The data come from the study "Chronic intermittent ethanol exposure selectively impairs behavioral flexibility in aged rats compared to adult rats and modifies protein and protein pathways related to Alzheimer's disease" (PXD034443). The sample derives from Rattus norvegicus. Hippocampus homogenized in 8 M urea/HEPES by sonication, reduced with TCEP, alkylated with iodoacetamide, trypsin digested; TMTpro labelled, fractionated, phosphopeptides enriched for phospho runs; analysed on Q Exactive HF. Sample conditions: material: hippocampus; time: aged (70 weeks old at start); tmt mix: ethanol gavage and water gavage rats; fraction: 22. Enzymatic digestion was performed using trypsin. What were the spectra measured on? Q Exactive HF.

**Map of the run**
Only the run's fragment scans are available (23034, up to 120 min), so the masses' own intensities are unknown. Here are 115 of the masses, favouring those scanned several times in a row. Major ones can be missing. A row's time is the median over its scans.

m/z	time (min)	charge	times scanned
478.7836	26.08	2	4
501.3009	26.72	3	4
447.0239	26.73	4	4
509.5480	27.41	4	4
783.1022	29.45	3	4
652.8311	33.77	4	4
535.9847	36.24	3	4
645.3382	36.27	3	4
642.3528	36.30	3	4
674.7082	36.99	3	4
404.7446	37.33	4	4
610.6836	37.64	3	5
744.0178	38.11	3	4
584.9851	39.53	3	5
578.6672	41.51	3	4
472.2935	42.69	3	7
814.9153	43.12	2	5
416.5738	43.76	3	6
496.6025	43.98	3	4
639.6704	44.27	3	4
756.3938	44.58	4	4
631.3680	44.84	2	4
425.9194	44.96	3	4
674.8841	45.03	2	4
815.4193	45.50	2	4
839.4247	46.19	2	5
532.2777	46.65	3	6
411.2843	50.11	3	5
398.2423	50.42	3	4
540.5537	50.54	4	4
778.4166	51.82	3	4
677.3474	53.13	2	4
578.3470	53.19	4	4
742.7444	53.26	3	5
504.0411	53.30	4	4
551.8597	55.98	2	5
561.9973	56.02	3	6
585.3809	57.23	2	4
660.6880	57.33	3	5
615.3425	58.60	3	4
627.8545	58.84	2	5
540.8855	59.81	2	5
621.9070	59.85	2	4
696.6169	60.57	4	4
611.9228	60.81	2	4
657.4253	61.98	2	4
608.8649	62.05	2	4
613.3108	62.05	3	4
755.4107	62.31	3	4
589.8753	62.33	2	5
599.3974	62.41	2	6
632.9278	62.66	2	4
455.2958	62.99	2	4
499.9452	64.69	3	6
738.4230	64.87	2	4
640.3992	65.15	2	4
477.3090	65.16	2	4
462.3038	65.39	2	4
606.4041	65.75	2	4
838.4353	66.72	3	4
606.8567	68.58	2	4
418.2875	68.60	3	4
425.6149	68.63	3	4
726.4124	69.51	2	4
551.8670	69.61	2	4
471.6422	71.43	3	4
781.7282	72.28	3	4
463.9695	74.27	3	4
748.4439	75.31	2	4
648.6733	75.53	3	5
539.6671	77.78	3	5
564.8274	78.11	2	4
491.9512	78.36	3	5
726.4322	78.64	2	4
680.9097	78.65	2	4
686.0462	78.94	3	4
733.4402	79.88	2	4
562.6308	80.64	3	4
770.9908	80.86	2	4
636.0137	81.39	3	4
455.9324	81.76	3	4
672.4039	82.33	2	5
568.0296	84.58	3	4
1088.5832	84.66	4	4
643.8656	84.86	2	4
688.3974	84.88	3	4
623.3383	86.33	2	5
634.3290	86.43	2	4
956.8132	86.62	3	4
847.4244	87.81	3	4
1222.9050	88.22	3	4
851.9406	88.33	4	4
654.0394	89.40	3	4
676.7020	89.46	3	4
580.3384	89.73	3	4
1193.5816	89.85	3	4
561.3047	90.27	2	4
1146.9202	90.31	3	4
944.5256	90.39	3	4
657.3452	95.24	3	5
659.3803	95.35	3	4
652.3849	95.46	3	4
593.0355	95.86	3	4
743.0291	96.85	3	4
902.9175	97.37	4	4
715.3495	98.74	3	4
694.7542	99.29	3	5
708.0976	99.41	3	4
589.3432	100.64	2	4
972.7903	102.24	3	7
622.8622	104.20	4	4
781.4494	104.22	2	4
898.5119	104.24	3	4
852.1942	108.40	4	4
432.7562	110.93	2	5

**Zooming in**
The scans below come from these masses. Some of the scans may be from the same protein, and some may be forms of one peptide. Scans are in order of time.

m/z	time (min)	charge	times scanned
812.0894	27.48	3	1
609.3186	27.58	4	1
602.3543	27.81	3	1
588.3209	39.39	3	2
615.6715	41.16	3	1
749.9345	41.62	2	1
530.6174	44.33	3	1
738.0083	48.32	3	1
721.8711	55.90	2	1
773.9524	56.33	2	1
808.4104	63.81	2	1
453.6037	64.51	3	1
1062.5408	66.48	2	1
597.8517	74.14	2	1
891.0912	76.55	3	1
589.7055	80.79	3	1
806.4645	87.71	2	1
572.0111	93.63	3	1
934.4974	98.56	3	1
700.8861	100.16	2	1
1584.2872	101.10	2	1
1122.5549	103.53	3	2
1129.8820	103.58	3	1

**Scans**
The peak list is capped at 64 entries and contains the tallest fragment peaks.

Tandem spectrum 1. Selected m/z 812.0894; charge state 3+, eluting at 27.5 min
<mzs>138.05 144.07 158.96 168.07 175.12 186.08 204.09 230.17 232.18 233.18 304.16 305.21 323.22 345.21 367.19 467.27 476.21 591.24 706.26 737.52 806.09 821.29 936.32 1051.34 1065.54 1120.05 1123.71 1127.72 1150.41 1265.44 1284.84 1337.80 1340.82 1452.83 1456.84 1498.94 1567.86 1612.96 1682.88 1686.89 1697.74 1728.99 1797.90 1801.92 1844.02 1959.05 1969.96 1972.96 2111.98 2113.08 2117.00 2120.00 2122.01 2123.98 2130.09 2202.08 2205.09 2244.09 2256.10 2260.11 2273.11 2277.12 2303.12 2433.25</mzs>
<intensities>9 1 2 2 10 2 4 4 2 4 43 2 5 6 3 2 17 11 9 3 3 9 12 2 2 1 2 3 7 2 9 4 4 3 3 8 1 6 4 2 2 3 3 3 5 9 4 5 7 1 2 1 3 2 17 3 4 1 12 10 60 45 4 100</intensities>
What each peak is: 175.12 (y1 +R), 304.16 (y2 +E), 476.21 (y4 +GD), 591.24 (y5 +D), 706.26 (y6 +D), 821.29 (y7 +D), 936.32 (y8 +D), 1051.34 (y9 +D), 1150.41 (y10 +V), 1265.44 (y11 +D), 1697.74 (y12 +K[TMTpro]), 737.52 (b1 +[TMTpro]-K[TMTpro]), 1284.84 (b3 +K[TMTpro]D), 1498.94 (b5 +VD), 1728.99 (b7 +DD), 1844.02 (b8 +D), 1959.05 (b9 +D), 2113.08 (b11-H2O), 806.09 (precursor-H2O^3), 305.21 (whole tag)
Best candidate: [TMTpro]-K[TMTpro]K[TMTpro]DVDDDDDGDER
Conf.: 0.99
From: ATP-binding cassette sub-family F member 1 (Abcf1, Q6MG08)

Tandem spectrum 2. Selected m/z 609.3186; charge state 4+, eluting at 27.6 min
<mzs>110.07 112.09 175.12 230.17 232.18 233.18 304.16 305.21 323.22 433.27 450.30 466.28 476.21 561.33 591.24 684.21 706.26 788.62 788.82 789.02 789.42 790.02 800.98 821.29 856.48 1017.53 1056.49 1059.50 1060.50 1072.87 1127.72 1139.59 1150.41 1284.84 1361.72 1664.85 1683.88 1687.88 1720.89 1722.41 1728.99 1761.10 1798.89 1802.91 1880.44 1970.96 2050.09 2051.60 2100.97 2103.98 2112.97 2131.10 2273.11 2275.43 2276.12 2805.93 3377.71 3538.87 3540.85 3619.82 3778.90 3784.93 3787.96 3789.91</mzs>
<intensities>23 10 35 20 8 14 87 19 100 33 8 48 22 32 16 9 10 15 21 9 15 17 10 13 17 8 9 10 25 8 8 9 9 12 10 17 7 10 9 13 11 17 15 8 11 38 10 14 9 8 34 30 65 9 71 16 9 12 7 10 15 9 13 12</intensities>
The same neutral mass as scan 1, in a different charge state and at about the same time. Shared peaks include scan 1's b7, y1, y2, y4, y5, y6, y7 and y10.
What each peak is: 175.12 (y1 +R), 304.16 (y2 +E), 476.21 (y4 +GD), 591.24 (y5 +D), 706.26 (y6 +D), 821.29 (y7 +D), 1150.41 (y10 +VDD), 1284.84 (b3 +[TMTpro]-K[TMTpro]K[TMTpro]D), 1728.99 (b7), 2131.10 (b11), 112.09 (imm(R-NH3)), 305.21 (whole tag)
Best candidate: [TMTpro]-K[TMTpro]K[TMTpro]DVDDDDDGDER
Conf.: 0.99
From: ATP-binding cassette sub-family F member 1 (Abcf1, Q6MG08)

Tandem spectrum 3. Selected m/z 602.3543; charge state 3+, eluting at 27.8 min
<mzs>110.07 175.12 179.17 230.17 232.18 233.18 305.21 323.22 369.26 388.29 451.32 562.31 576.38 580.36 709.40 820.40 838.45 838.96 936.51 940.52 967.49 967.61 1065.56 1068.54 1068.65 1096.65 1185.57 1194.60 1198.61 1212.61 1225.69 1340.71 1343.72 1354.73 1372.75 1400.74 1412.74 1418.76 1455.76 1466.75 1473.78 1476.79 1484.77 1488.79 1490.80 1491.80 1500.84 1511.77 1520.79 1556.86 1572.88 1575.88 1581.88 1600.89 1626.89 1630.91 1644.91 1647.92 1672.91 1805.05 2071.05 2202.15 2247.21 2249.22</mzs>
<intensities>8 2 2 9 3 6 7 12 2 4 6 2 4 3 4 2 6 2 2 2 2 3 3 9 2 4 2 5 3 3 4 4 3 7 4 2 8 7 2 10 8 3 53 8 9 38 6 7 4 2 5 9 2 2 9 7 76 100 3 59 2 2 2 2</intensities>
What each peak is: 451.32 (y1 +K[TMTpro]), 580.36 (y2 +E), 709.40 (y3 +E), 838.45 (y4 +E), 967.49 (y5 +E), 1068.54 (y6 +T), 369.26 (b1^2 +[TMTpro]-K[TMTpro]), 967.61 (b3 +TE), 1096.65 (b4 +E), 1225.69 (b5 +E), 1354.73 (b6 +E), 1068.65 (a4), 1805.05 (precursor), 305.21 (whole tag)
Best candidate: [TMTpro]-K[TMTpro]TEEEEK[TMTpro]
Conf.: 0.90
From: RNA helicase (Ddx19a, A0A8J8Y6U2)

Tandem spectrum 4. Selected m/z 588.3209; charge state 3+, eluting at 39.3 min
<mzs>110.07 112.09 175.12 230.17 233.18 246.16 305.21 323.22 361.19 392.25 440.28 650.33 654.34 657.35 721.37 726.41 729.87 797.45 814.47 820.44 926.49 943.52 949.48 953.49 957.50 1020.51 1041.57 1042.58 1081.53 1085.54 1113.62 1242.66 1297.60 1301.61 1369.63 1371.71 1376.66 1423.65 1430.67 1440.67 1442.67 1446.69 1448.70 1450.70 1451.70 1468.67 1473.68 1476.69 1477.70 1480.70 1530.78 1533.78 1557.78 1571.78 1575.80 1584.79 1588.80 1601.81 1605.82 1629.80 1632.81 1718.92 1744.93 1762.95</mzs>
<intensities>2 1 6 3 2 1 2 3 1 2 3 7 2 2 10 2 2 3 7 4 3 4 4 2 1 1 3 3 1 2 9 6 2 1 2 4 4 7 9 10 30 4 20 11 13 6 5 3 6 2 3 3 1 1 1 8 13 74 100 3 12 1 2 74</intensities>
What each peak is: none made
Best candidate: unknown

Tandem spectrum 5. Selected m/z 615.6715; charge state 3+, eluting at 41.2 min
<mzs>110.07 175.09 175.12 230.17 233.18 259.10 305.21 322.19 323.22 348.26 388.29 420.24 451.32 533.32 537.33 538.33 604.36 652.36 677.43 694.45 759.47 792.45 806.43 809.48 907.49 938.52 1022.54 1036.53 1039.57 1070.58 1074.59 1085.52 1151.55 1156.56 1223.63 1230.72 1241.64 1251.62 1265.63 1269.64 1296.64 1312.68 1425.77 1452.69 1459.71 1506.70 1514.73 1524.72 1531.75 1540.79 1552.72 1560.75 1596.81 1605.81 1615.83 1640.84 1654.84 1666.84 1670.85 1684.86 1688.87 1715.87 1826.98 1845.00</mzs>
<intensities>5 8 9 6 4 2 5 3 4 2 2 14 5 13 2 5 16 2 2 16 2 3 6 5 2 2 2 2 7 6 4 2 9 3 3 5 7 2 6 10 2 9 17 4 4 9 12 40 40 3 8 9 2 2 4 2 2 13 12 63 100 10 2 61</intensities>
What each peak is: 175.12 (y1 +R), 694.45 (y3 +SK[TMTpro]), 809.48 (y4 +D), 938.52 (y5 +E), 1039.57 (y6 +T), 1241.64 (y7 +W[Oxidation]), 1312.68 (y8 +A), 1425.77 (y9 +I), 420.24 (b1 +[TMTpro]-D), 604.36 (b3 +IA), 806.43 (b4 +W[Oxidation]), 907.49 (b5 +T), 1036.53 (b6 +E), 1151.55 (b7 +D), 677.43 (y3-NH3), 792.45 (y4-NH3), 1022.54 (y6-NH3), 1223.63 (y7-H2O), 1845.00 (precursor), 305.21 (whole tag)
Best candidate: [TMTpro]-DIAW[Oxidation]TEDSK[TMTpro]R
Conf.: 0.90
From: WD repeat-containing protein 1 (Wdr1, Q5RKI0)

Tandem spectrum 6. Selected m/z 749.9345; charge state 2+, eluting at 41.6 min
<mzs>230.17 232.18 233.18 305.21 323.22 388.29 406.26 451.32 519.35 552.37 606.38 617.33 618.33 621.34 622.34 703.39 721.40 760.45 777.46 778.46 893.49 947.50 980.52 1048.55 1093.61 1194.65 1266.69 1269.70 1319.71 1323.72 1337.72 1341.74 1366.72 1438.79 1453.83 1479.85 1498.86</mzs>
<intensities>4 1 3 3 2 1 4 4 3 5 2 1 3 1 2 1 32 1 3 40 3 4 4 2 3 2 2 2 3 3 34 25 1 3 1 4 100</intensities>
What each peak is: 451.32 (y1 +K[TMTpro]), 552.37 (y2 +T), 778.46 (y4 +PE), 893.49 (y5 +D), 980.52 (y6 +S), 1093.61 (y7 +L), 406.26 (b1 +[TMTpro]-T), 519.35 (b2 +L), 606.38 (b3 +S), 721.40 (b4 +D), 947.50 (b6 +PE), 1048.55 (b7 +T), 760.45 (y4-H2O), 703.39 (b4-H2O), 1498.86 (precursor), 305.21 (whole tag)
Best candidate: [TMTpro]-TLSDPETK[TMTpro]
Conf.: 0.99
From: WD repeat-containing protein 1 (Wdr1, Q5RKI0)

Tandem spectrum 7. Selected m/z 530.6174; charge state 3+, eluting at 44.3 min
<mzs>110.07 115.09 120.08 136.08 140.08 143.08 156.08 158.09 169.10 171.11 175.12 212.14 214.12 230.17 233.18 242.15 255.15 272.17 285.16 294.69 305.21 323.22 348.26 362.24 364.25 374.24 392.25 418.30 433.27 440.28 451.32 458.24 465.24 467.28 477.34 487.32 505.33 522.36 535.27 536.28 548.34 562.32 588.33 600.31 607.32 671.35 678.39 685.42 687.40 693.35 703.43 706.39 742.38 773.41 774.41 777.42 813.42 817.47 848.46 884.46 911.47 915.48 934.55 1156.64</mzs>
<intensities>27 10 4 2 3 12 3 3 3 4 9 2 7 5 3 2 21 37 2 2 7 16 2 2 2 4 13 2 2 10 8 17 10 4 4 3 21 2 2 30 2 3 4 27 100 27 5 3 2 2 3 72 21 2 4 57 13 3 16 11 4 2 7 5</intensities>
What each peak is: 175.12 (y1 +R), 272.17 (y2 +P), 458.24 (y4 +GE), 600.31 (y6 +AA), 671.35 (y7 +A), 742.38 (y8 +A), 813.42 (y9 +A), 884.46 (y10 +A), 465.24 (b1 +[TMTpro]-C[Carbamidomethyl]), 536.28 (b2 +A), 607.32 (b3 +A), 706.39 (b4 +V), 777.42 (b5 +A), 848.46 (b6 +A), 158.09 (y1-NH3), 255.15 (y2-NH3), 678.39 (a4), 115.09 (int. AA-CO), 143.08 (int. AA), 171.11 (int. AV), 214.12 (int. AAA), 242.15 (int. AAV), 285.16 (int. AAAA), 305.21 (whole tag)
Best candidate: [TMTpro]-C[Carbamidomethyl]AAVAAAAAAGEPR
Conf.: 0.99
From: Inositol-trisphosphate 3-kinase A (Itpka, P17105)

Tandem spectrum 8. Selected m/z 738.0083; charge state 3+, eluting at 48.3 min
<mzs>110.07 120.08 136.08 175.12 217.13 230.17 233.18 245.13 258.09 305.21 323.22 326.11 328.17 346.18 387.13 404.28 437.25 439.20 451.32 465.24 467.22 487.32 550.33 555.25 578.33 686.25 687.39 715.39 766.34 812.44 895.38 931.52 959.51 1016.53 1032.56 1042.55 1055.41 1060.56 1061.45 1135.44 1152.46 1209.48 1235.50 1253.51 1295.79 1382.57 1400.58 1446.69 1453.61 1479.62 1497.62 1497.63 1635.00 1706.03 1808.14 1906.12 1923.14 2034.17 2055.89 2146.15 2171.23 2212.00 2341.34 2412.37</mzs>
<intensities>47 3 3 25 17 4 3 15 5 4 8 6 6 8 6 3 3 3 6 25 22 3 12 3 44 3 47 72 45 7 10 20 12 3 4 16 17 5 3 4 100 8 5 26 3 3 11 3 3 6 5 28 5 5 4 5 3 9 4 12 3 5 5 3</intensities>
What each peak is: 175.12 (y1 +R), 467.22 (y3 +YE), 766.34 (y6 +PSD), 895.38 (y7 +E), 1055.41 (y8 +C[Carbamidomethyl]), 1152.46 (y9 +P), 1253.51 (y10 +T), 1400.58 (y11 +F), 1497.63 (y12 +P), 465.24 (b1 +[TMTpro]-C[Carbamidomethyl]), 578.33 (b2 +I), 715.39 (b3 +H), 812.44 (b4 +P), 959.51 (b5 +F), 1060.56 (b6 +T), 1446.69 (b9 +PC[Carbamidomethyl]E), 1135.44 (y9-NH3), 1235.50 (y10-H2O), 1382.57 (y11-H2O), 1479.62 (y12-H2O), 1042.55 (b6-H2O), 437.25 (a1), 550.33 (a2), 687.39 (a3), 931.52 (a5), 1032.56 (a6), 2212.00 (precursor), 217.13 (int. PF-CO), 245.13 (int. PF), 258.09 (int. PC[Carbamidomethyl]), 328.17 (int. PFT-H2O), 346.18 (int. PFT), 387.13 (int. PC[Carbamidomethyl]E), 686.25 (int. PC[Carbamidomethyl]EPSD), 110.07 (imm(H)), 120.08 (imm(F)), 136.08 (imm(Y)), 305.21 (whole tag)
Best candidate: [TMTpro]-C[Carbamidomethyl]IHPFTPC[Carbamidomethyl]EPSDYER
Conf.: 0.99
From: Plexin C1 (Plxnc1, A0A8I5ZKT8)

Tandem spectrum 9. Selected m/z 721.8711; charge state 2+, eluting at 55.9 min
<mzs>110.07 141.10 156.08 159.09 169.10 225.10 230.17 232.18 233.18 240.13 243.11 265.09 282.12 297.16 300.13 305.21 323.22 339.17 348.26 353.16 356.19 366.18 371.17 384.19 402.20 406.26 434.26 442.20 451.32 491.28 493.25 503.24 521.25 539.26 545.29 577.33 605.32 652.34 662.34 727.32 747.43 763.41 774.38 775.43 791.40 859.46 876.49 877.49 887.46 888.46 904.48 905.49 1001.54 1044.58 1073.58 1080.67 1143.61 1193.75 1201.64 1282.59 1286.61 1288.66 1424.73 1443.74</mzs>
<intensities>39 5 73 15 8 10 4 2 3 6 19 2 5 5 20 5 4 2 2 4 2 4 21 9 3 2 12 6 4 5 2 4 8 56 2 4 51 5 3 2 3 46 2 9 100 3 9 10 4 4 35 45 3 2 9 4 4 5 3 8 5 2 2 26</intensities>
What each peak is: 156.08 (y1 +H), 243.11 (y2 +S), 300.13 (y3 +G), 371.17 (y4 +A), 442.20 (y5 +A), 539.26 (y6 +P), 652.34 (y7 +L), 434.26 (b1 +[TMTpro]-E), 491.28 (b2 +G), 605.32 (b3 +N), 791.40 (b4 +W), 904.48 (b5 +L), 1001.54 (b6 +P), 1143.61 (b8 +AA), 225.10 (y2-H2O), 282.12 (y3-H2O), 353.16 (y4-H2O), 521.25 (y6-H2O), 774.38 (b4-NH3), 887.46 (b5-NH3), 406.26 (a1), 577.33 (a3), 763.41 (a4), 876.49 (a5), 141.10 (int. PA-CO), 169.10 (int. PA), 240.13 (int. PAA), 297.16 (int. PAAG), 384.19 (int. PAAGS), 110.07 (imm(H)), 159.09 (imm(W)), 305.21 (whole tag), 888.46 (b5-NH3+i)
Best candidate: [TMTpro]-EGNWLPAAGSH
Conf.: 0.99
From: Inositol-trisphosphate 3-kinase A (Itpka, P17105)

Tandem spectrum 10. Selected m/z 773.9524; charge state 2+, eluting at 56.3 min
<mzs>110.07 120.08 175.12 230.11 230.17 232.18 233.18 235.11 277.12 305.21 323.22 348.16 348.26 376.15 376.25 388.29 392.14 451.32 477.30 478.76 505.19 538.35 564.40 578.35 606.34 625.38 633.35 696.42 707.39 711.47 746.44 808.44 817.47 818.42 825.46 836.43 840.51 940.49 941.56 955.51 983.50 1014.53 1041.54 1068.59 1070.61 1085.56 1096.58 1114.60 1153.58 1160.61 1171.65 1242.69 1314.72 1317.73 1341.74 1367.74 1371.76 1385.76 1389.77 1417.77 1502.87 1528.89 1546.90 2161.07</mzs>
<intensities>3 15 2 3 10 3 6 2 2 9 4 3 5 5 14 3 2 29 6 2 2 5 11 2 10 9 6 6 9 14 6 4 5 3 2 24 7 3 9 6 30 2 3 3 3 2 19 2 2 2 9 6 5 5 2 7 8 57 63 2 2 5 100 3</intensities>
What each peak is: 451.32 (y1 +K[TMTpro]), 564.40 (y2 +I), 711.47 (y3 +F), 840.51 (y4 +E), 941.56 (y5 +T), 1070.61 (y6 +E), 1171.65 (y7 +T), 376.25 (b1 +[TMTpro]-A), 477.30 (b2 +T), 606.34 (b3 +E), 707.39 (b4 +T), 836.43 (b5 +E), 983.50 (b6 +F), 1096.58 (b7 +I), 818.42 (b5-H2O), 348.26 (a1), 578.35 (a3), 808.44 (a5), 955.51 (a6), 1068.59 (a7), 1546.90 (precursor), 120.08 (imm(F)), 305.21 (whole tag)
Best candidate: [TMTpro]-ATETEFIK[TMTpro]
Conf.: 0.99
From: Testis expressed 2 (Tex2, G3V9L1)

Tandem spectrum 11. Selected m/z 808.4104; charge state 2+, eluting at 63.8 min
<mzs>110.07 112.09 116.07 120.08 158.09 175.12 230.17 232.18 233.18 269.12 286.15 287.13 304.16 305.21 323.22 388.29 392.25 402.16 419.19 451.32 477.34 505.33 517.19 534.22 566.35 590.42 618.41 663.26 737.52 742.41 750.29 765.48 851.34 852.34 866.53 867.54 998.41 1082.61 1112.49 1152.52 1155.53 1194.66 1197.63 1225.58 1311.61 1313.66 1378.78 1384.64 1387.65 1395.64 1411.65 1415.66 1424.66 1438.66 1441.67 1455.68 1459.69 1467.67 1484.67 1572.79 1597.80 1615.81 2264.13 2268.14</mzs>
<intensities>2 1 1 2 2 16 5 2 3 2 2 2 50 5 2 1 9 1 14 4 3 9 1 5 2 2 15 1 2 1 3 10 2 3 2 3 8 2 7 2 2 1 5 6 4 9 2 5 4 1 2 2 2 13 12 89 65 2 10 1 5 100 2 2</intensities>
What each peak is: 175.12 (y1 +R), 304.16 (y2 +E), 419.19 (y3 +D), 534.22 (y4 +D), 663.26 (y5 +E), 750.29 (y6 +S), 851.34 (y7 +T), 998.41 (y8 +F), 392.25 (b1 +[TMTpro]-S), 505.33 (b2 +L), 618.41 (b3 +L), 765.48 (b4 +F), 866.53 (b5 +T), 1082.61 (b7 +SE), 1197.63 (b8 +D), 158.09 (y1-NH3), 286.15 (y2-H2O), 287.13 (y2-NH3), 402.16 (y3-NH3), 517.19 (y4-NH3), 477.34 (a2), 590.42 (a3), 1615.81 (precursor), 112.09 (imm(R-NH3)), 120.08 (imm(F)), 305.21 (whole tag), 852.34 (y7+i)
Best candidate: [TMTpro]-SLLFTSEDDER
Conf.: 0.99
From: Carbonic anhydrase (Car7, A0A8I6AD38)

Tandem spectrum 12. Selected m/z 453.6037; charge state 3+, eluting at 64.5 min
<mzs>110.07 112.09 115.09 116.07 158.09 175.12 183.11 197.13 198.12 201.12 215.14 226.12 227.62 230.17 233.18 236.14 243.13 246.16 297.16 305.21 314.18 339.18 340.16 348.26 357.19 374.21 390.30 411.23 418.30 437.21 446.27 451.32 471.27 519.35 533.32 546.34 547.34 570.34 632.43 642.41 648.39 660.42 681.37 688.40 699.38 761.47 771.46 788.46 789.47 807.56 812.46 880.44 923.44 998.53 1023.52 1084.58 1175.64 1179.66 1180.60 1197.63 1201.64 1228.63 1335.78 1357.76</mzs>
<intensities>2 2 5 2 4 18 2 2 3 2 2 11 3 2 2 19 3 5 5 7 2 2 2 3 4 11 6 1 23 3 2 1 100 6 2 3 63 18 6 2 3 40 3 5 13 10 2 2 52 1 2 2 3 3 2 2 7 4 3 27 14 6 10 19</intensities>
What each peak is: 175.12 (y1 +R), 246.16 (y2 +A), 374.21 (y3 +Q), 471.27 (y4 +P), 236.14 (y4^2), 570.34 (y5 +V), 699.38 (y6 +E), 812.46 (y7 +L), 418.30 (b1 +[TMTpro]-L), 547.34 (b2 +E), 660.42 (b3 +L), 789.47 (b4 +E), 158.09 (y1-NH3), 357.19 (y3-NH3), 227.62 (y4-NH3^2), 681.37 (y6-H2O), 642.41 (b3-H2O), 771.46 (b4-H2O), 390.30 (a1), 519.35 (a2), 632.43 (a3), 761.47 (a4), 197.13 (int. VP), 198.12 (int. PQ-CO), 215.14 (int. EL-CO), 226.12 (int. PQ), 243.13 (int. EL), 297.16 (int. PQA), 112.09 (imm(R-NH3)), 305.21 (whole tag)
Best candidate: [TMTpro]-LELEVPQAR
Conf.: 0.99
From: Plakophilin 4 (Pkp4, F1M2K6)

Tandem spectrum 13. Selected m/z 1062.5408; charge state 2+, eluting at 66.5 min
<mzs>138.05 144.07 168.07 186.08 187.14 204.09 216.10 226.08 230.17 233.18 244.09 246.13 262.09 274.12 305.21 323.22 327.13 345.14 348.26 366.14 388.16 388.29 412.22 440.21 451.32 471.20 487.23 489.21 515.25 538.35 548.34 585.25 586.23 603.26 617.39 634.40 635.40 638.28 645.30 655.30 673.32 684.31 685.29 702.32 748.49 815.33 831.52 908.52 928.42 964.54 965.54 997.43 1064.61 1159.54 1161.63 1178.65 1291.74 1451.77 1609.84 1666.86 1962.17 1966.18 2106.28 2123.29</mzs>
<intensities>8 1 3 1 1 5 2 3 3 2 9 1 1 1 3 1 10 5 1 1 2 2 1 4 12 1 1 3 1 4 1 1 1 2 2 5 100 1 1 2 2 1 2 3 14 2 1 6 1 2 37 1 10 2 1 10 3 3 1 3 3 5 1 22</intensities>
What each peak is: 451.32 (y1 +K[TMTpro]), 538.35 (y2 +S), 635.40 (y3 +P), 748.49 (y4 +I), 908.52 (y5 +C[Carbamidomethyl]), 965.54 (y6 +G), 1064.61 (y7 +V), 1178.65 (y8 +N), 1291.74 (y9 +L), 1451.77 (y10 +C[Carbamidomethyl]), 1609.84 (y12 +GT), 1666.86 (y13 +G), 244.09 (b2 +NE), 345.14 (b3 +T), 515.25 (b5 +LG), 673.32 (b7 +GT), 1159.54 (b11), 617.39 (y3-H2O), 1161.63 (y8-NH3), 226.08 (b2-H2O), 327.13 (b3-H2O), 440.21 (b4-H2O), 655.30 (b7-H2O), 815.33 (b8-H2O), 928.42 (b9-H2O), 216.10 (a2), 246.13 (int. C[Carbamidomethyl]L-CO), 262.09 (int. TC[Carbamidomethyl]), 274.12 (int. C[Carbamidomethyl]L), 388.16 (int. C[Carbamidomethyl]LN), 487.23 (int. C[Carbamidomethyl]LNV), 489.21 (int. TC[Carbamidomethyl]LN), 305.21 (whole tag)
Best candidate: NETLGGTC[Carbamidomethyl]LNVGC[Carbamidomethyl]IPSK[TMTpro]
Conf.: 0.99
From: Dihydrolipoyl dehydrogenase, mitochondrial (Dld, Q6P6R2)

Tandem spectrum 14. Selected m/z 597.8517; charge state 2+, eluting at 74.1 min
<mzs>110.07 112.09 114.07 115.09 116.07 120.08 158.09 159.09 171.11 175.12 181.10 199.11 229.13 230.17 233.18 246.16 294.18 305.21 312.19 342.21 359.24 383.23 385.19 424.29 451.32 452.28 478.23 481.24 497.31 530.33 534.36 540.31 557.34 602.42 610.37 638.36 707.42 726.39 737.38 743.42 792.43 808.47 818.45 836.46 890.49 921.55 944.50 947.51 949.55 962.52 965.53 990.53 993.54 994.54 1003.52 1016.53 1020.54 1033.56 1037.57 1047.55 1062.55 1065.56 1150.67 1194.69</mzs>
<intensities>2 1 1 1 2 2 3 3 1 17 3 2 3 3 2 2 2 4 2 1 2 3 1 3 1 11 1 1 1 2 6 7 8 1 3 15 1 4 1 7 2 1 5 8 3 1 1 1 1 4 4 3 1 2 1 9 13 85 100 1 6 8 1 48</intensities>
What each peak is: 175.12 (y1 +R), 246.16 (y2 +A), 359.24 (y3 +I), 557.34 (y5 +PT), 743.42 (y6 +W), 452.28 (b1 +[TMTpro]-F), 638.36 (b2 +W), 836.46 (b4 +PT), 949.55 (b5 +I), 158.09 (y1-NH3), 229.13 (y2-NH3), 342.21 (y3-NH3), 540.31 (y5-NH3), 726.39 (y6-NH3), 818.45 (b4-H2O), 424.29 (a1), 610.37 (a2), 707.42 (a3), 808.47 (a4), 921.55 (a5), 1194.69 (precursor), 294.18 (int. PTI-H2O), 312.19 (int. PTI), 383.23 (int. PTIA), 385.19 (int. WPT), 112.09 (imm(R-NH3)), 120.08 (imm(F)), 159.09 (imm(W)), 305.21 (whole tag)
Best candidate: [TMTpro]-FWPTIAR
Conf.: 0.99
From: Glycine cleavage system P protein (Gldc, A0A8I6AWV3)

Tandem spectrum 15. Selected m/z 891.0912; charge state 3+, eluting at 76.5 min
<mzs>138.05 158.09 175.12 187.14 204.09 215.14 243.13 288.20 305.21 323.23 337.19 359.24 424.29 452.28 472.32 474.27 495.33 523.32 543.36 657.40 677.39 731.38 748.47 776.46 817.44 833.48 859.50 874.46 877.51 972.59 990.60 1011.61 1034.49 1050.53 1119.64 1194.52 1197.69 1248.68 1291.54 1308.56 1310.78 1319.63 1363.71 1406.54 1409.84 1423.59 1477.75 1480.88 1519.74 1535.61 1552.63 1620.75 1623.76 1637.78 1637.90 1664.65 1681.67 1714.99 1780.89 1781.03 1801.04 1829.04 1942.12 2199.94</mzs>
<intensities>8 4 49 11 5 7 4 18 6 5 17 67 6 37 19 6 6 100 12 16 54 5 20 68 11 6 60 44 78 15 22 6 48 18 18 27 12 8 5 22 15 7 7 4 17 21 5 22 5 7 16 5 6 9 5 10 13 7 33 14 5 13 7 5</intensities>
What each peak is: 175.12 (y1 +R), 288.20 (y2 +I), 359.24 (y3 +A), 472.32 (y4 +I), 543.36 (y5 +A), 657.40 (y6 +N), 817.44 (y7 +C[Carbamidomethyl]), 874.46 (y8 +G), 1034.49 (y9 +C[Carbamidomethyl]), 1194.52 (y10 +C[Carbamidomethyl]), 1308.56 (y11 +N), 1423.59 (y12 +D), 1552.63 (y13 +E), 1681.67 (y14 +E), 452.28 (b1 +[TMTpro]-F), 523.32 (b2 +A), 677.39 (b4 +PG), 776.46 (b5 +V), 877.51 (b6 +T), 990.60 (b7 +I), 1119.64 (b8 +E), 1248.68 (b9 +E), 1363.71 (b10 +D), 1477.75 (b11 +N), 1637.78 (b12 +C[Carbamidomethyl]), 2199.94 (b17), 158.09 (y1-NH3), 1291.54 (y11-NH3), 1535.61 (y13-NH3), 1664.65 (y14-NH3), 859.50 (b6-H2O), 972.59 (b7-H2O), 1620.75 (b12-NH3), 424.29 (a1), 495.33 (a2), 748.47 (a5), 187.14 (int. TI-CO), 215.14 (int. TI), 243.13 (int. IE), 305.21 (whole tag)
Best candidate: [TMTpro]-FAPGVTIEEDNC[Carbamidomethyl]C[Carbamidomethyl]GC[Carbamidomethyl]NAIAIR
Conf.: 0.99
From: Diacylglycerol lipase-alpha (Dagla, Q5YLM1)

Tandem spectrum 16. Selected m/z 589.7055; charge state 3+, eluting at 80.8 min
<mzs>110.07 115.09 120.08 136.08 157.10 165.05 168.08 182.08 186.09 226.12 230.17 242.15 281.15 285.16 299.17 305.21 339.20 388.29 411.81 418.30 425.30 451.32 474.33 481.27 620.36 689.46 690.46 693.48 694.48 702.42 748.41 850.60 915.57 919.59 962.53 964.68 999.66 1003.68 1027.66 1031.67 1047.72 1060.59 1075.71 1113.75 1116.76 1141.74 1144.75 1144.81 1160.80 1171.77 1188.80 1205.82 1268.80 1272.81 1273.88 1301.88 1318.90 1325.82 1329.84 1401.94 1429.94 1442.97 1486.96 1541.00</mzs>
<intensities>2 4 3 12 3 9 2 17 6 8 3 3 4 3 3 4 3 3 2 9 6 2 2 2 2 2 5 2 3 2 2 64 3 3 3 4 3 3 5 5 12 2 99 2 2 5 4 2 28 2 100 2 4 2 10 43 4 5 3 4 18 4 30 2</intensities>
What each peak is: 182.08 (y1 +Y), 281.15 (y2 +V), 418.30 (b1 +[TMTpro]-L), 850.60 (b2 +K[TMTpro]), 474.33 (b3^2 +P), 1075.71 (b4 +Q), 1188.80 (b5 +L), 1301.88 (b6 +L), 1429.94 (b7 +Q), 1486.96 (b8 +G), 1171.77 (b5-NH3), 1047.72 (a4), 1160.80 (a5), 1273.88 (a6), 1401.94 (a7), 157.10 (int. GV), 186.09 (int. QG), 226.12 (int. PQ), 242.15 (int. QL), 285.16 (int. QGV), 299.17 (int. LQG), 339.20 (int. PQL), 136.08 (imm(Y)), 305.21 (whole tag)
Best candidate: [TMTpro]-LK[TMTpro]PQLLQGVY
Conf.: 0.99
From: RNA helicase (Ddx19a, A0A8J8Y6U2)

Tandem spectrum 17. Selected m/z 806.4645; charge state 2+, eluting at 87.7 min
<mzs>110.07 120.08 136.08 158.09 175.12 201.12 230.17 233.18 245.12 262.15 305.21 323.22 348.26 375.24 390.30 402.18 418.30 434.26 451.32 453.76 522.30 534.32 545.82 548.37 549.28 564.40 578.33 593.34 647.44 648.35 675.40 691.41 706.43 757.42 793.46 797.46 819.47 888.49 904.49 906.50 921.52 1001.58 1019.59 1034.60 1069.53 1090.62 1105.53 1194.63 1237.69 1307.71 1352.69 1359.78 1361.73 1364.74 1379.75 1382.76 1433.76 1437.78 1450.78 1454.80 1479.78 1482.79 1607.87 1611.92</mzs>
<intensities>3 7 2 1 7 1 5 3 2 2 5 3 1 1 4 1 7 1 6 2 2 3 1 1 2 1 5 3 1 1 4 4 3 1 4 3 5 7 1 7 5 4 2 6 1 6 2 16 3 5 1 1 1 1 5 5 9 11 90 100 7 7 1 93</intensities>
What each peak is: 175.12 (y1 +R), 262.15 (y2 +S), 375.24 (y3 +I), 522.30 (y4 +F), 593.34 (y5 +A), 706.43 (y6 +I), 793.46 (y7 +S), 921.52 (y8 +Q), 1034.60 (y9 +L), 1194.63 (y10 +C[Carbamidomethyl]), 418.30 (b1 +[TMTpro]-L), 578.33 (b2 +C[Carbamidomethyl]), 691.41 (b3 +L), 819.47 (b4 +Q), 906.50 (b5 +S), 1019.59 (b6 +I), 1090.62 (b7 +A), 1237.69 (b8 +F), 158.09 (y1-NH3), 245.12 (y2-NH3), 904.49 (y8-NH3), 888.49 (b5-H2O), 1001.58 (b6-H2O), 390.30 (a1), 797.46 (precursor-H2O^2), 1611.92 (precursor), 402.18 (int. C[Carbamidomethyl]LQ), 120.08 (imm(F)), 305.21 (whole tag)
Best candidate: [TMTpro]-LC[Carbamidomethyl]LQSIAFISR
Conf.: 0.99
From: Transmembrane protein 33 (Tmem33, Q9Z142)

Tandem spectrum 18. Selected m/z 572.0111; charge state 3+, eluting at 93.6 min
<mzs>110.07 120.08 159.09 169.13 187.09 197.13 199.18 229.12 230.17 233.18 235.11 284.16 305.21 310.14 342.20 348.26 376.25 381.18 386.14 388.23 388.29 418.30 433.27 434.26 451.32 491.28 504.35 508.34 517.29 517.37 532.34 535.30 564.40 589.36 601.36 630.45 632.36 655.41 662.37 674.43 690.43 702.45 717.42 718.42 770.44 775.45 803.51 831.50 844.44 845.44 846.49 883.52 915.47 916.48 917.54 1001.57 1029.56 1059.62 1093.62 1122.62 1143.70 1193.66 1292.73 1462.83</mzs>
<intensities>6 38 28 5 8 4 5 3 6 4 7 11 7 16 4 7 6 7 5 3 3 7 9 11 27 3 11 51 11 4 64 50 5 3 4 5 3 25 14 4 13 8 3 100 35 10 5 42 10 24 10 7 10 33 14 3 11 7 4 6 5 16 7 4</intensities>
What each peak is: 451.32 (y1 +K[TMTpro]), 508.34 (y2 +G), 655.41 (y3 +F), 770.44 (y4 +D), 883.52 (y5 +I), 376.25 (b1 +[TMTpro]-A), 433.27 (b2 +G), 532.34 (b3 +V), 718.42 (b4 +W), 831.50 (b5 +L), 1059.62 (b7 +ID), 348.26 (a1), 504.35 (a3), 690.43 (a4), 803.51 (a5), 229.12 (int. ID), 342.20 (int. LID), 120.08 (imm(F)), 159.09 (imm(W)), 305.21 (whole tag)
Best candidate: [TMTpro]-AGVWLIDFGK[TMTpro]
Conf.: 0.99
From: Inositol-trisphosphate 3-kinase A (Itpka, P17105)

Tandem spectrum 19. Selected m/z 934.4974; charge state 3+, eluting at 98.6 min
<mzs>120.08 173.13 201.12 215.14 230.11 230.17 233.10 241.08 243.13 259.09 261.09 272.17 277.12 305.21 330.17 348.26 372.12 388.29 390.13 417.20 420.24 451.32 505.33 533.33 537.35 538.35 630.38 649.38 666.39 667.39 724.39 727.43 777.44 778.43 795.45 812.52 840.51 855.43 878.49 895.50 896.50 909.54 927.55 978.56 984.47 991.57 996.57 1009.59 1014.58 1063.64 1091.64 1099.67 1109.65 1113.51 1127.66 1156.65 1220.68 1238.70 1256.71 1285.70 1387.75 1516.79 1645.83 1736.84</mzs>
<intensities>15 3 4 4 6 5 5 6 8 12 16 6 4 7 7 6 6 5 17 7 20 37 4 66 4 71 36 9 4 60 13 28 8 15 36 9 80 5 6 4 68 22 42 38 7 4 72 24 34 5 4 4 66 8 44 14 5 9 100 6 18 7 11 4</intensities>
What each peak is: 451.32 (y1 +K[TMTpro]), 538.35 (y2 +S), 667.39 (y3 +E), 795.45 (y4 +Q), 896.50 (y5 +T), 1009.59 (y6 +L), 1156.65 (y7 +F), 1285.70 (y8 +E), 420.24 (b1 +[TMTpro]-D), 533.33 (b2 +L), 630.38 (b3 +P), 727.43 (b4 +P), 840.51 (b5 +L), 927.55 (b6 +S), 1014.58 (b7 +S), 1127.66 (b8 +L), 1256.71 (b9 +E), 1387.75 (b10 +M), 1516.79 (b11 +E), 1645.83 (b12 +E), 649.38 (y3-H2O), 777.44 (y4-H2O), 778.43 (y4-NH3), 878.49 (y5-H2O), 991.57 (y6-H2O), 909.54 (b6-H2O), 996.57 (b7-H2O), 1109.65 (b8-H2O), 1238.70 (b9-H2O), 505.33 (a2), 812.52 (a5), 1099.67 (a8), 173.13 (int. LS-CO), 201.12 (int. LS), 215.14 (int. LT), 230.11 (int. TQ), 233.10 (int. EM-CO), 241.08 (int. EE-H2O), 243.13 (int. LE), 259.09 (int. EE), 261.09 (int. EM), 277.12 (int. EF), 330.17 (int. SLE), 372.12 (int. EME-H2O), 390.13 (int. EME), 417.20 (int. SSLE), 120.08 (imm(F)), 305.21 (whole tag)
Best candidate: [TMTpro]-DLPPLSSLEMEEFLTQESK[TMTpro]
Conf.: 0.99
From: Plexin C1 (Plxnc1, A0A8I5ZKT8)

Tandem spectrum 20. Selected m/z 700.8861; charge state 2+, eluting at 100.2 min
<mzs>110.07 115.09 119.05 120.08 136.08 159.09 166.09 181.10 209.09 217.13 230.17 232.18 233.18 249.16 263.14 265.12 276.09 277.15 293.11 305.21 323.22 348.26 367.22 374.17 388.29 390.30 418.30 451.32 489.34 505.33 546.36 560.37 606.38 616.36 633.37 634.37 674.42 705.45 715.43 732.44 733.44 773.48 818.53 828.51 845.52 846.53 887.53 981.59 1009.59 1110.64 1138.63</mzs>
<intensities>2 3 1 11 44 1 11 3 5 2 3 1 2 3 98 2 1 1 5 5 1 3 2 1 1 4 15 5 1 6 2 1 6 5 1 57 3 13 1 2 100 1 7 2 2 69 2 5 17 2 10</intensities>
What each peak is: 166.09 (y1 +F), 263.14 (y2 +P), 418.30 (b1 +[TMTpro]-L), 505.33 (b2 +S), 634.37 (b3 +E), 733.44 (b4 +V), 846.53 (b5 +I), 1009.59 (b6 +Y), 1138.63 (b7 +E), 374.17 (y3-H2O), 616.36 (b3-H2O), 715.43 (b4-H2O), 828.51 (b5-H2O), 390.30 (a1), 606.38 (a3), 705.45 (a4), 818.53 (a5), 981.59 (a6), 1110.64 (a7), 249.16 (int. IY-CO), 265.12 (int. YE-CO), 277.15 (int. IY), 293.11 (int. YE), 120.08 (imm(F)), 136.08 (imm(Y)), 305.21 (whole tag)
Best candidate: [TMTpro]-LSEVIYEPF
Conf.: 0.99
From: Testis expressed 2 (Tex2, G3V9L1)

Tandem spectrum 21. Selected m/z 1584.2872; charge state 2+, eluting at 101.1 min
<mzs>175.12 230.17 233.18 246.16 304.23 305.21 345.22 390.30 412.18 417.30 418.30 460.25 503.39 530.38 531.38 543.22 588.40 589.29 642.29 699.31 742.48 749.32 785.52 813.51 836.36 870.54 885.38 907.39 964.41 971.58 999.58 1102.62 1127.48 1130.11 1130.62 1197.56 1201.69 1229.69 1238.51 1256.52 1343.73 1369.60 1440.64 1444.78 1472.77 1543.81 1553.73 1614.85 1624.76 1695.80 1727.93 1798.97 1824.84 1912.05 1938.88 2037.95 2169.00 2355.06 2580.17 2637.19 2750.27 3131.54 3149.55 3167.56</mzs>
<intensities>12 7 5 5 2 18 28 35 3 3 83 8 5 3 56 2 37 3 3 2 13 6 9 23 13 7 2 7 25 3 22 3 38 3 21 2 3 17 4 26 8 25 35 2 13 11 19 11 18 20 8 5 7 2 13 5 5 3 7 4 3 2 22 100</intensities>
What each peak is: 175.12 (y1 +R), 246.16 (y2 +A), 345.22 (y3 +V), 460.25 (y4 +D), 589.29 (y5 +E), 749.32 (y6 +C[Carbamidomethyl]), 836.36 (y7 +S), 907.39 (y8 +A), 964.41 (y9 +G), 1127.48 (y10 +Y), 1256.52 (y11 +E), 1369.60 (y12 +L), 1440.64 (y13 +A), 1553.73 (y14 +L), 1624.76 (y15 +A), 1695.80 (y16 +A), 1824.84 (y17 +E), 1938.88 (y18 +N), 2037.95 (y19 +V), 2169.00 (y20 +M), 2355.06 (y22 +GE), 2580.17 (y25 +PGA), 2637.19 (y26 +G), 2750.27 (y27 +L), 418.30 (b1 +[TMTpro]-I), 531.38 (b2 +L), 588.40 (b3 +G), 742.48 (b5 +PG), 813.51 (b6 +A), 870.54 (b7 +G), 999.58 (b8 +E), 1130.62 (b9 +M), 1229.69 (b10 +V), 1343.73 (b11 +N), 1472.77 (b12 +E), 1543.81 (b13 +A), 1614.85 (b14 +A), 1727.93 (b15 +L), 1798.97 (b16 +A), 1912.05 (b17 +L), 1238.51 (y11-H2O), 390.30 (a1), 503.39 (a2), 785.52 (a6), 971.58 (a8), 1102.62 (a9), 1201.69 (a10), 1444.78 (a12), 3167.56 (precursor), 412.18 (int. PGAGE), 543.22 (int. PGAGEM), 305.21 (whole tag)
Best candidate: [TMTpro]-ILGPGAGEMVNEAALALEYGASC[Carbamidomethyl]EDVAR
Conf.: 0.99
From: Dihydrolipoyl dehydrogenase, mitochondrial (Dld, Q6P6R2)

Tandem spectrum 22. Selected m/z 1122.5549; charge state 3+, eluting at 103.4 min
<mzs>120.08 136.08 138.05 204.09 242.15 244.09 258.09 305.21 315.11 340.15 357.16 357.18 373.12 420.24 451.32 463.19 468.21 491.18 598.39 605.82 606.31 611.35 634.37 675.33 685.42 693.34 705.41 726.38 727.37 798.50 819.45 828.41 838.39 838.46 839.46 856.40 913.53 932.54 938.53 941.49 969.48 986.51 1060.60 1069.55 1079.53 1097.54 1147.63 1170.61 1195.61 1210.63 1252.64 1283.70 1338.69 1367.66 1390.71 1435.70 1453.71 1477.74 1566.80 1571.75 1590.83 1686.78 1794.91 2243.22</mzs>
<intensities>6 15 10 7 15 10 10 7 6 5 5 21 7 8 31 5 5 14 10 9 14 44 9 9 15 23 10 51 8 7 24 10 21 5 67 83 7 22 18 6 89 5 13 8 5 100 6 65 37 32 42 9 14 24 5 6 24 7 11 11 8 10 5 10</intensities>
What each peak is: 451.32 (y1 +K[TMTpro]), 611.35 (y2 +C[Carbamidomethyl]), 726.38 (y3 +D), 839.46 (y4 +L), 938.53 (y5 +V), 1195.61 (y7 +PC[Carbamidomethyl]), 1252.64 (y8 +G), 1367.66 (y9 +D), 1571.75 (y11 +GF), 1686.78 (y12 +D), 420.24 (b1 +[TMTpro]-D), 606.31 (b3 +GE), 693.34 (b4 +S), 856.40 (b5 +Y), 969.48 (b6 +L), 1097.54 (b7 +Q), 1210.63 (b8 +L), 1338.69 (b9 +Q), 1453.71 (b10 +D), 1566.80 (b11 +L), 1794.91 (b13 +LD), 675.33 (b4-H2O), 838.39 (b5-H2O), 1079.53 (b7-H2O), 1435.70 (b10-H2O), 828.41 (a5), 941.49 (a6), 1069.55 (a7), 242.15 (int. LQ), 244.09 (int. QD), 258.09 (int. PC[Carbamidomethyl]), 315.11 (int. GPC[Carbamidomethyl]), 357.16 (int. PC[Carbamidomethyl]V), 357.18 (int. LQD), 120.08 (imm(F)), 136.08 (imm(Y)), 305.21 (whole tag)
Best candidate: [TMTpro]-DGESYLQLQDLLDGFDGPC[Carbamidomethyl]VLDC[Carbamidomethyl]K[TMTpro]
Conf.: 0.99
From: Inositol-trisphosphate 3-kinase A (Itpka, P17105)

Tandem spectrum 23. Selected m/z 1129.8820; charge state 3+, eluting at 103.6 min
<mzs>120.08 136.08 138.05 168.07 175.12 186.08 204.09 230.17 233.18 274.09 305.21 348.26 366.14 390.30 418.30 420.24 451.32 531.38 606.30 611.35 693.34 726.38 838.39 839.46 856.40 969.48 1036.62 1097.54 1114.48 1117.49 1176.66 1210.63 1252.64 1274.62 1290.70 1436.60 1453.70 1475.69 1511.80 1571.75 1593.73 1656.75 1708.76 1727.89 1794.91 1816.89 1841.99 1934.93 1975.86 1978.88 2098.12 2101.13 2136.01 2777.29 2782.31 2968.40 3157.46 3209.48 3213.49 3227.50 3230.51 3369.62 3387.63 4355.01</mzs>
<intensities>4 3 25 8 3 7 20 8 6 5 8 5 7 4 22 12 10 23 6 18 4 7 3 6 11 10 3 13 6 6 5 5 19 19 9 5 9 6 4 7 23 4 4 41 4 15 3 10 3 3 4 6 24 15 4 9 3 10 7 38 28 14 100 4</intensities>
Against scan 22, this peptide measures about 21.98 Da heavier. Recurring here: that scan's b8, b10, y1, y2, y3, y4, y8 and y11. Shifted by that mass: that scan's b13 to 1816.89, y12 to 1708.76.
What each peak is: 451.32 (y1 +K[TMTpro]), 611.35 (y2 +C[Carbamidomethyl]), 726.38 (y3 +D), 839.46 (y4 +L), 1252.64 (y8), 1571.75 (y11 +GFD), 1708.76 (y12 +D[Cation:Na]), 1934.93 (y14 +LL), 2782.31 (y21), 2968.40 (y23 +GE), 420.24 (b1 +[TMTpro]-D), 606.30 (b3 +GE), 693.34 (b4 +S), 856.40 (b5 +Y), 969.48 (b6 +L), 1097.54 (b7 +Q), 1210.63 (b8 +L), 1453.70 (b10 +QD), 1816.89 (b13 +LLD[Cation:Na]), 2136.01 (b16 +GFD), 2777.29 (b22), 1475.69 (y23-H2O^2), 838.39 (b5-H2O), 3387.63 (precursor), 120.08 (imm(F)), 136.08 (imm(Y)), 305.21 (whole tag)
Best candidate: [TMTpro]-DGESYLQLQDLLDGFDGPC[Carbamidomethyl]VLDC[Carbamidomethyl]K[TMTpro], carrying a sodium ion in place of a proton (+21.982 Da) at an undetermined site
Conf.: 0.90
From: Inositol-trisphosphate 3-kinase A (Itpka, P17105)

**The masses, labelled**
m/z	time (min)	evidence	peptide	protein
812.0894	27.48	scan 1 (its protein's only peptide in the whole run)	[TMTpro]-K[TMTpro]K[TMTpro]DVDDDDDGDER	Abcf1 (rests on one peptide)
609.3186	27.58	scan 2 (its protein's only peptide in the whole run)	[TMTpro]-K[TMTpro]K[TMTpro]DVDDDDDGDER	Abcf1 (rests on one peptide)
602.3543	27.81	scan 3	[TMTpro]-K[TMTpro]TEEEEK[TMTpro]	Ddx19a
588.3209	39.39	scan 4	unknown	-
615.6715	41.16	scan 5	[TMTpro]-DIAW[Oxidation]TEDSK[TMTpro]R	Wdr1
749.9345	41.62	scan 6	[TMTpro]-TLSDPETK[TMTpro]	Wdr1
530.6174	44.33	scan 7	[TMTpro]-C[Carbamidomethyl]AAVAAAAAAGEPR	Itpka
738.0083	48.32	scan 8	[TMTpro]-C[Carbamidomethyl]IHPFTPC[Carbamidomethyl]EPSDYER	Plxnc1
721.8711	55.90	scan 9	[TMTpro]-EGNWLPAAGSH	Itpka
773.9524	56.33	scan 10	[TMTpro]-ATETEFIK[TMTpro]	Tex2
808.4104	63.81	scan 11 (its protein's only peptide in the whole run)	[TMTpro]-SLLFTSEDDER	Car7 (rests on one peptide)
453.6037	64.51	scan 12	[TMTpro]-LELEVPQAR	Pkp4
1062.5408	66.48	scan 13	NETLGGTC[Carbamidomethyl]LNVGC[Carbamidomethyl]IPSK[TMTpro]	Dld
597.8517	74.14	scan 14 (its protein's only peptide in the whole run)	[TMTpro]-FWPTIAR	Gldc (rests on one peptide)
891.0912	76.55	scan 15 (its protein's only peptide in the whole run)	[TMTpro]-FAPGVTIEEDNC[Carbamidomethyl]C[Carbamidomethyl]GC[Carbamidomethyl]NAIAIR	Dagla (rests on one peptide)
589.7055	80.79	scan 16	[TMTpro]-LK[TMTpro]PQLLQGVY	Ddx19a
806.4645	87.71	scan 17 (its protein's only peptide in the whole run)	[TMTpro]-LC[Carbamidomethyl]LQSIAFISR	Tmem33 (rests on one peptide)
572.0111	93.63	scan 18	[TMTpro]-AGVWLIDFGK[TMTpro]	Itpka
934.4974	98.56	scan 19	[TMTpro]-DLPPLSSLEMEEFLTQESK[TMTpro]	Plxnc1
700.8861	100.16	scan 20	[TMTpro]-LSEVIYEPF	Tex2
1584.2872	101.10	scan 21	[TMTpro]-ILGPGAGEMVNEAALALEYGASC[Carbamidomethyl]EDVAR	Dld
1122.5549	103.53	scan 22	[TMTpro]-DGESYLQLQDLLDGFDGPC[Carbamidomethyl]VLDC[Carbamidomethyl]K[TMTpro]	Itpka
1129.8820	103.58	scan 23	[TMTpro]-DGESYLQLQDLLDGFDGPC[Carbamidomethyl]VLDC[Carbamidomethyl]K[TMTpro] and a sodium ion in place of a proton (+21.982 Da), position not fixed by the fragments	Itpka

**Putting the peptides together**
- Scans 3 and 16: 2 peptides of RNA helicase (Ddx19a, A0A8J8Y6U2). These scans cover residues 48-54 and 100-109 of its 480 residues.
- Scans 5 and 6: 2 peptides of WD repeat-containing protein 1 (Wdr1, Q5RKI0). These scans cover residues 107-116 and 560-567 of its 606 residues.
- Scans 7, 9, 18, 22 and 23: 4 peptides of Inositol-trisphosphate 3-kinase A (Itpka, P17105). These scans cover residues 42-55, 101-111, 239-262 and 408-417 of its 459 residues.
- Scans 8 and 19: 2 peptides of Plexin C1 (Plxnc1, A0A8I5ZKT8). These scans cover residues 799-813 and 1682-1700 of its 1759 residues.
- Scans 10 and 20: 2 peptides of Testis expressed 2 (Tex2, G3V9L1). These scans cover residues 294-302 and 1000-1007 of its 1122 residues.
- Scans 13 and 21: 2 peptides of Dihydrolipoyl dehydrogenase, mitochondrial (Dld, Q6P6R2). These scans cover residues 73-89 and 455-482 of its 509 residues.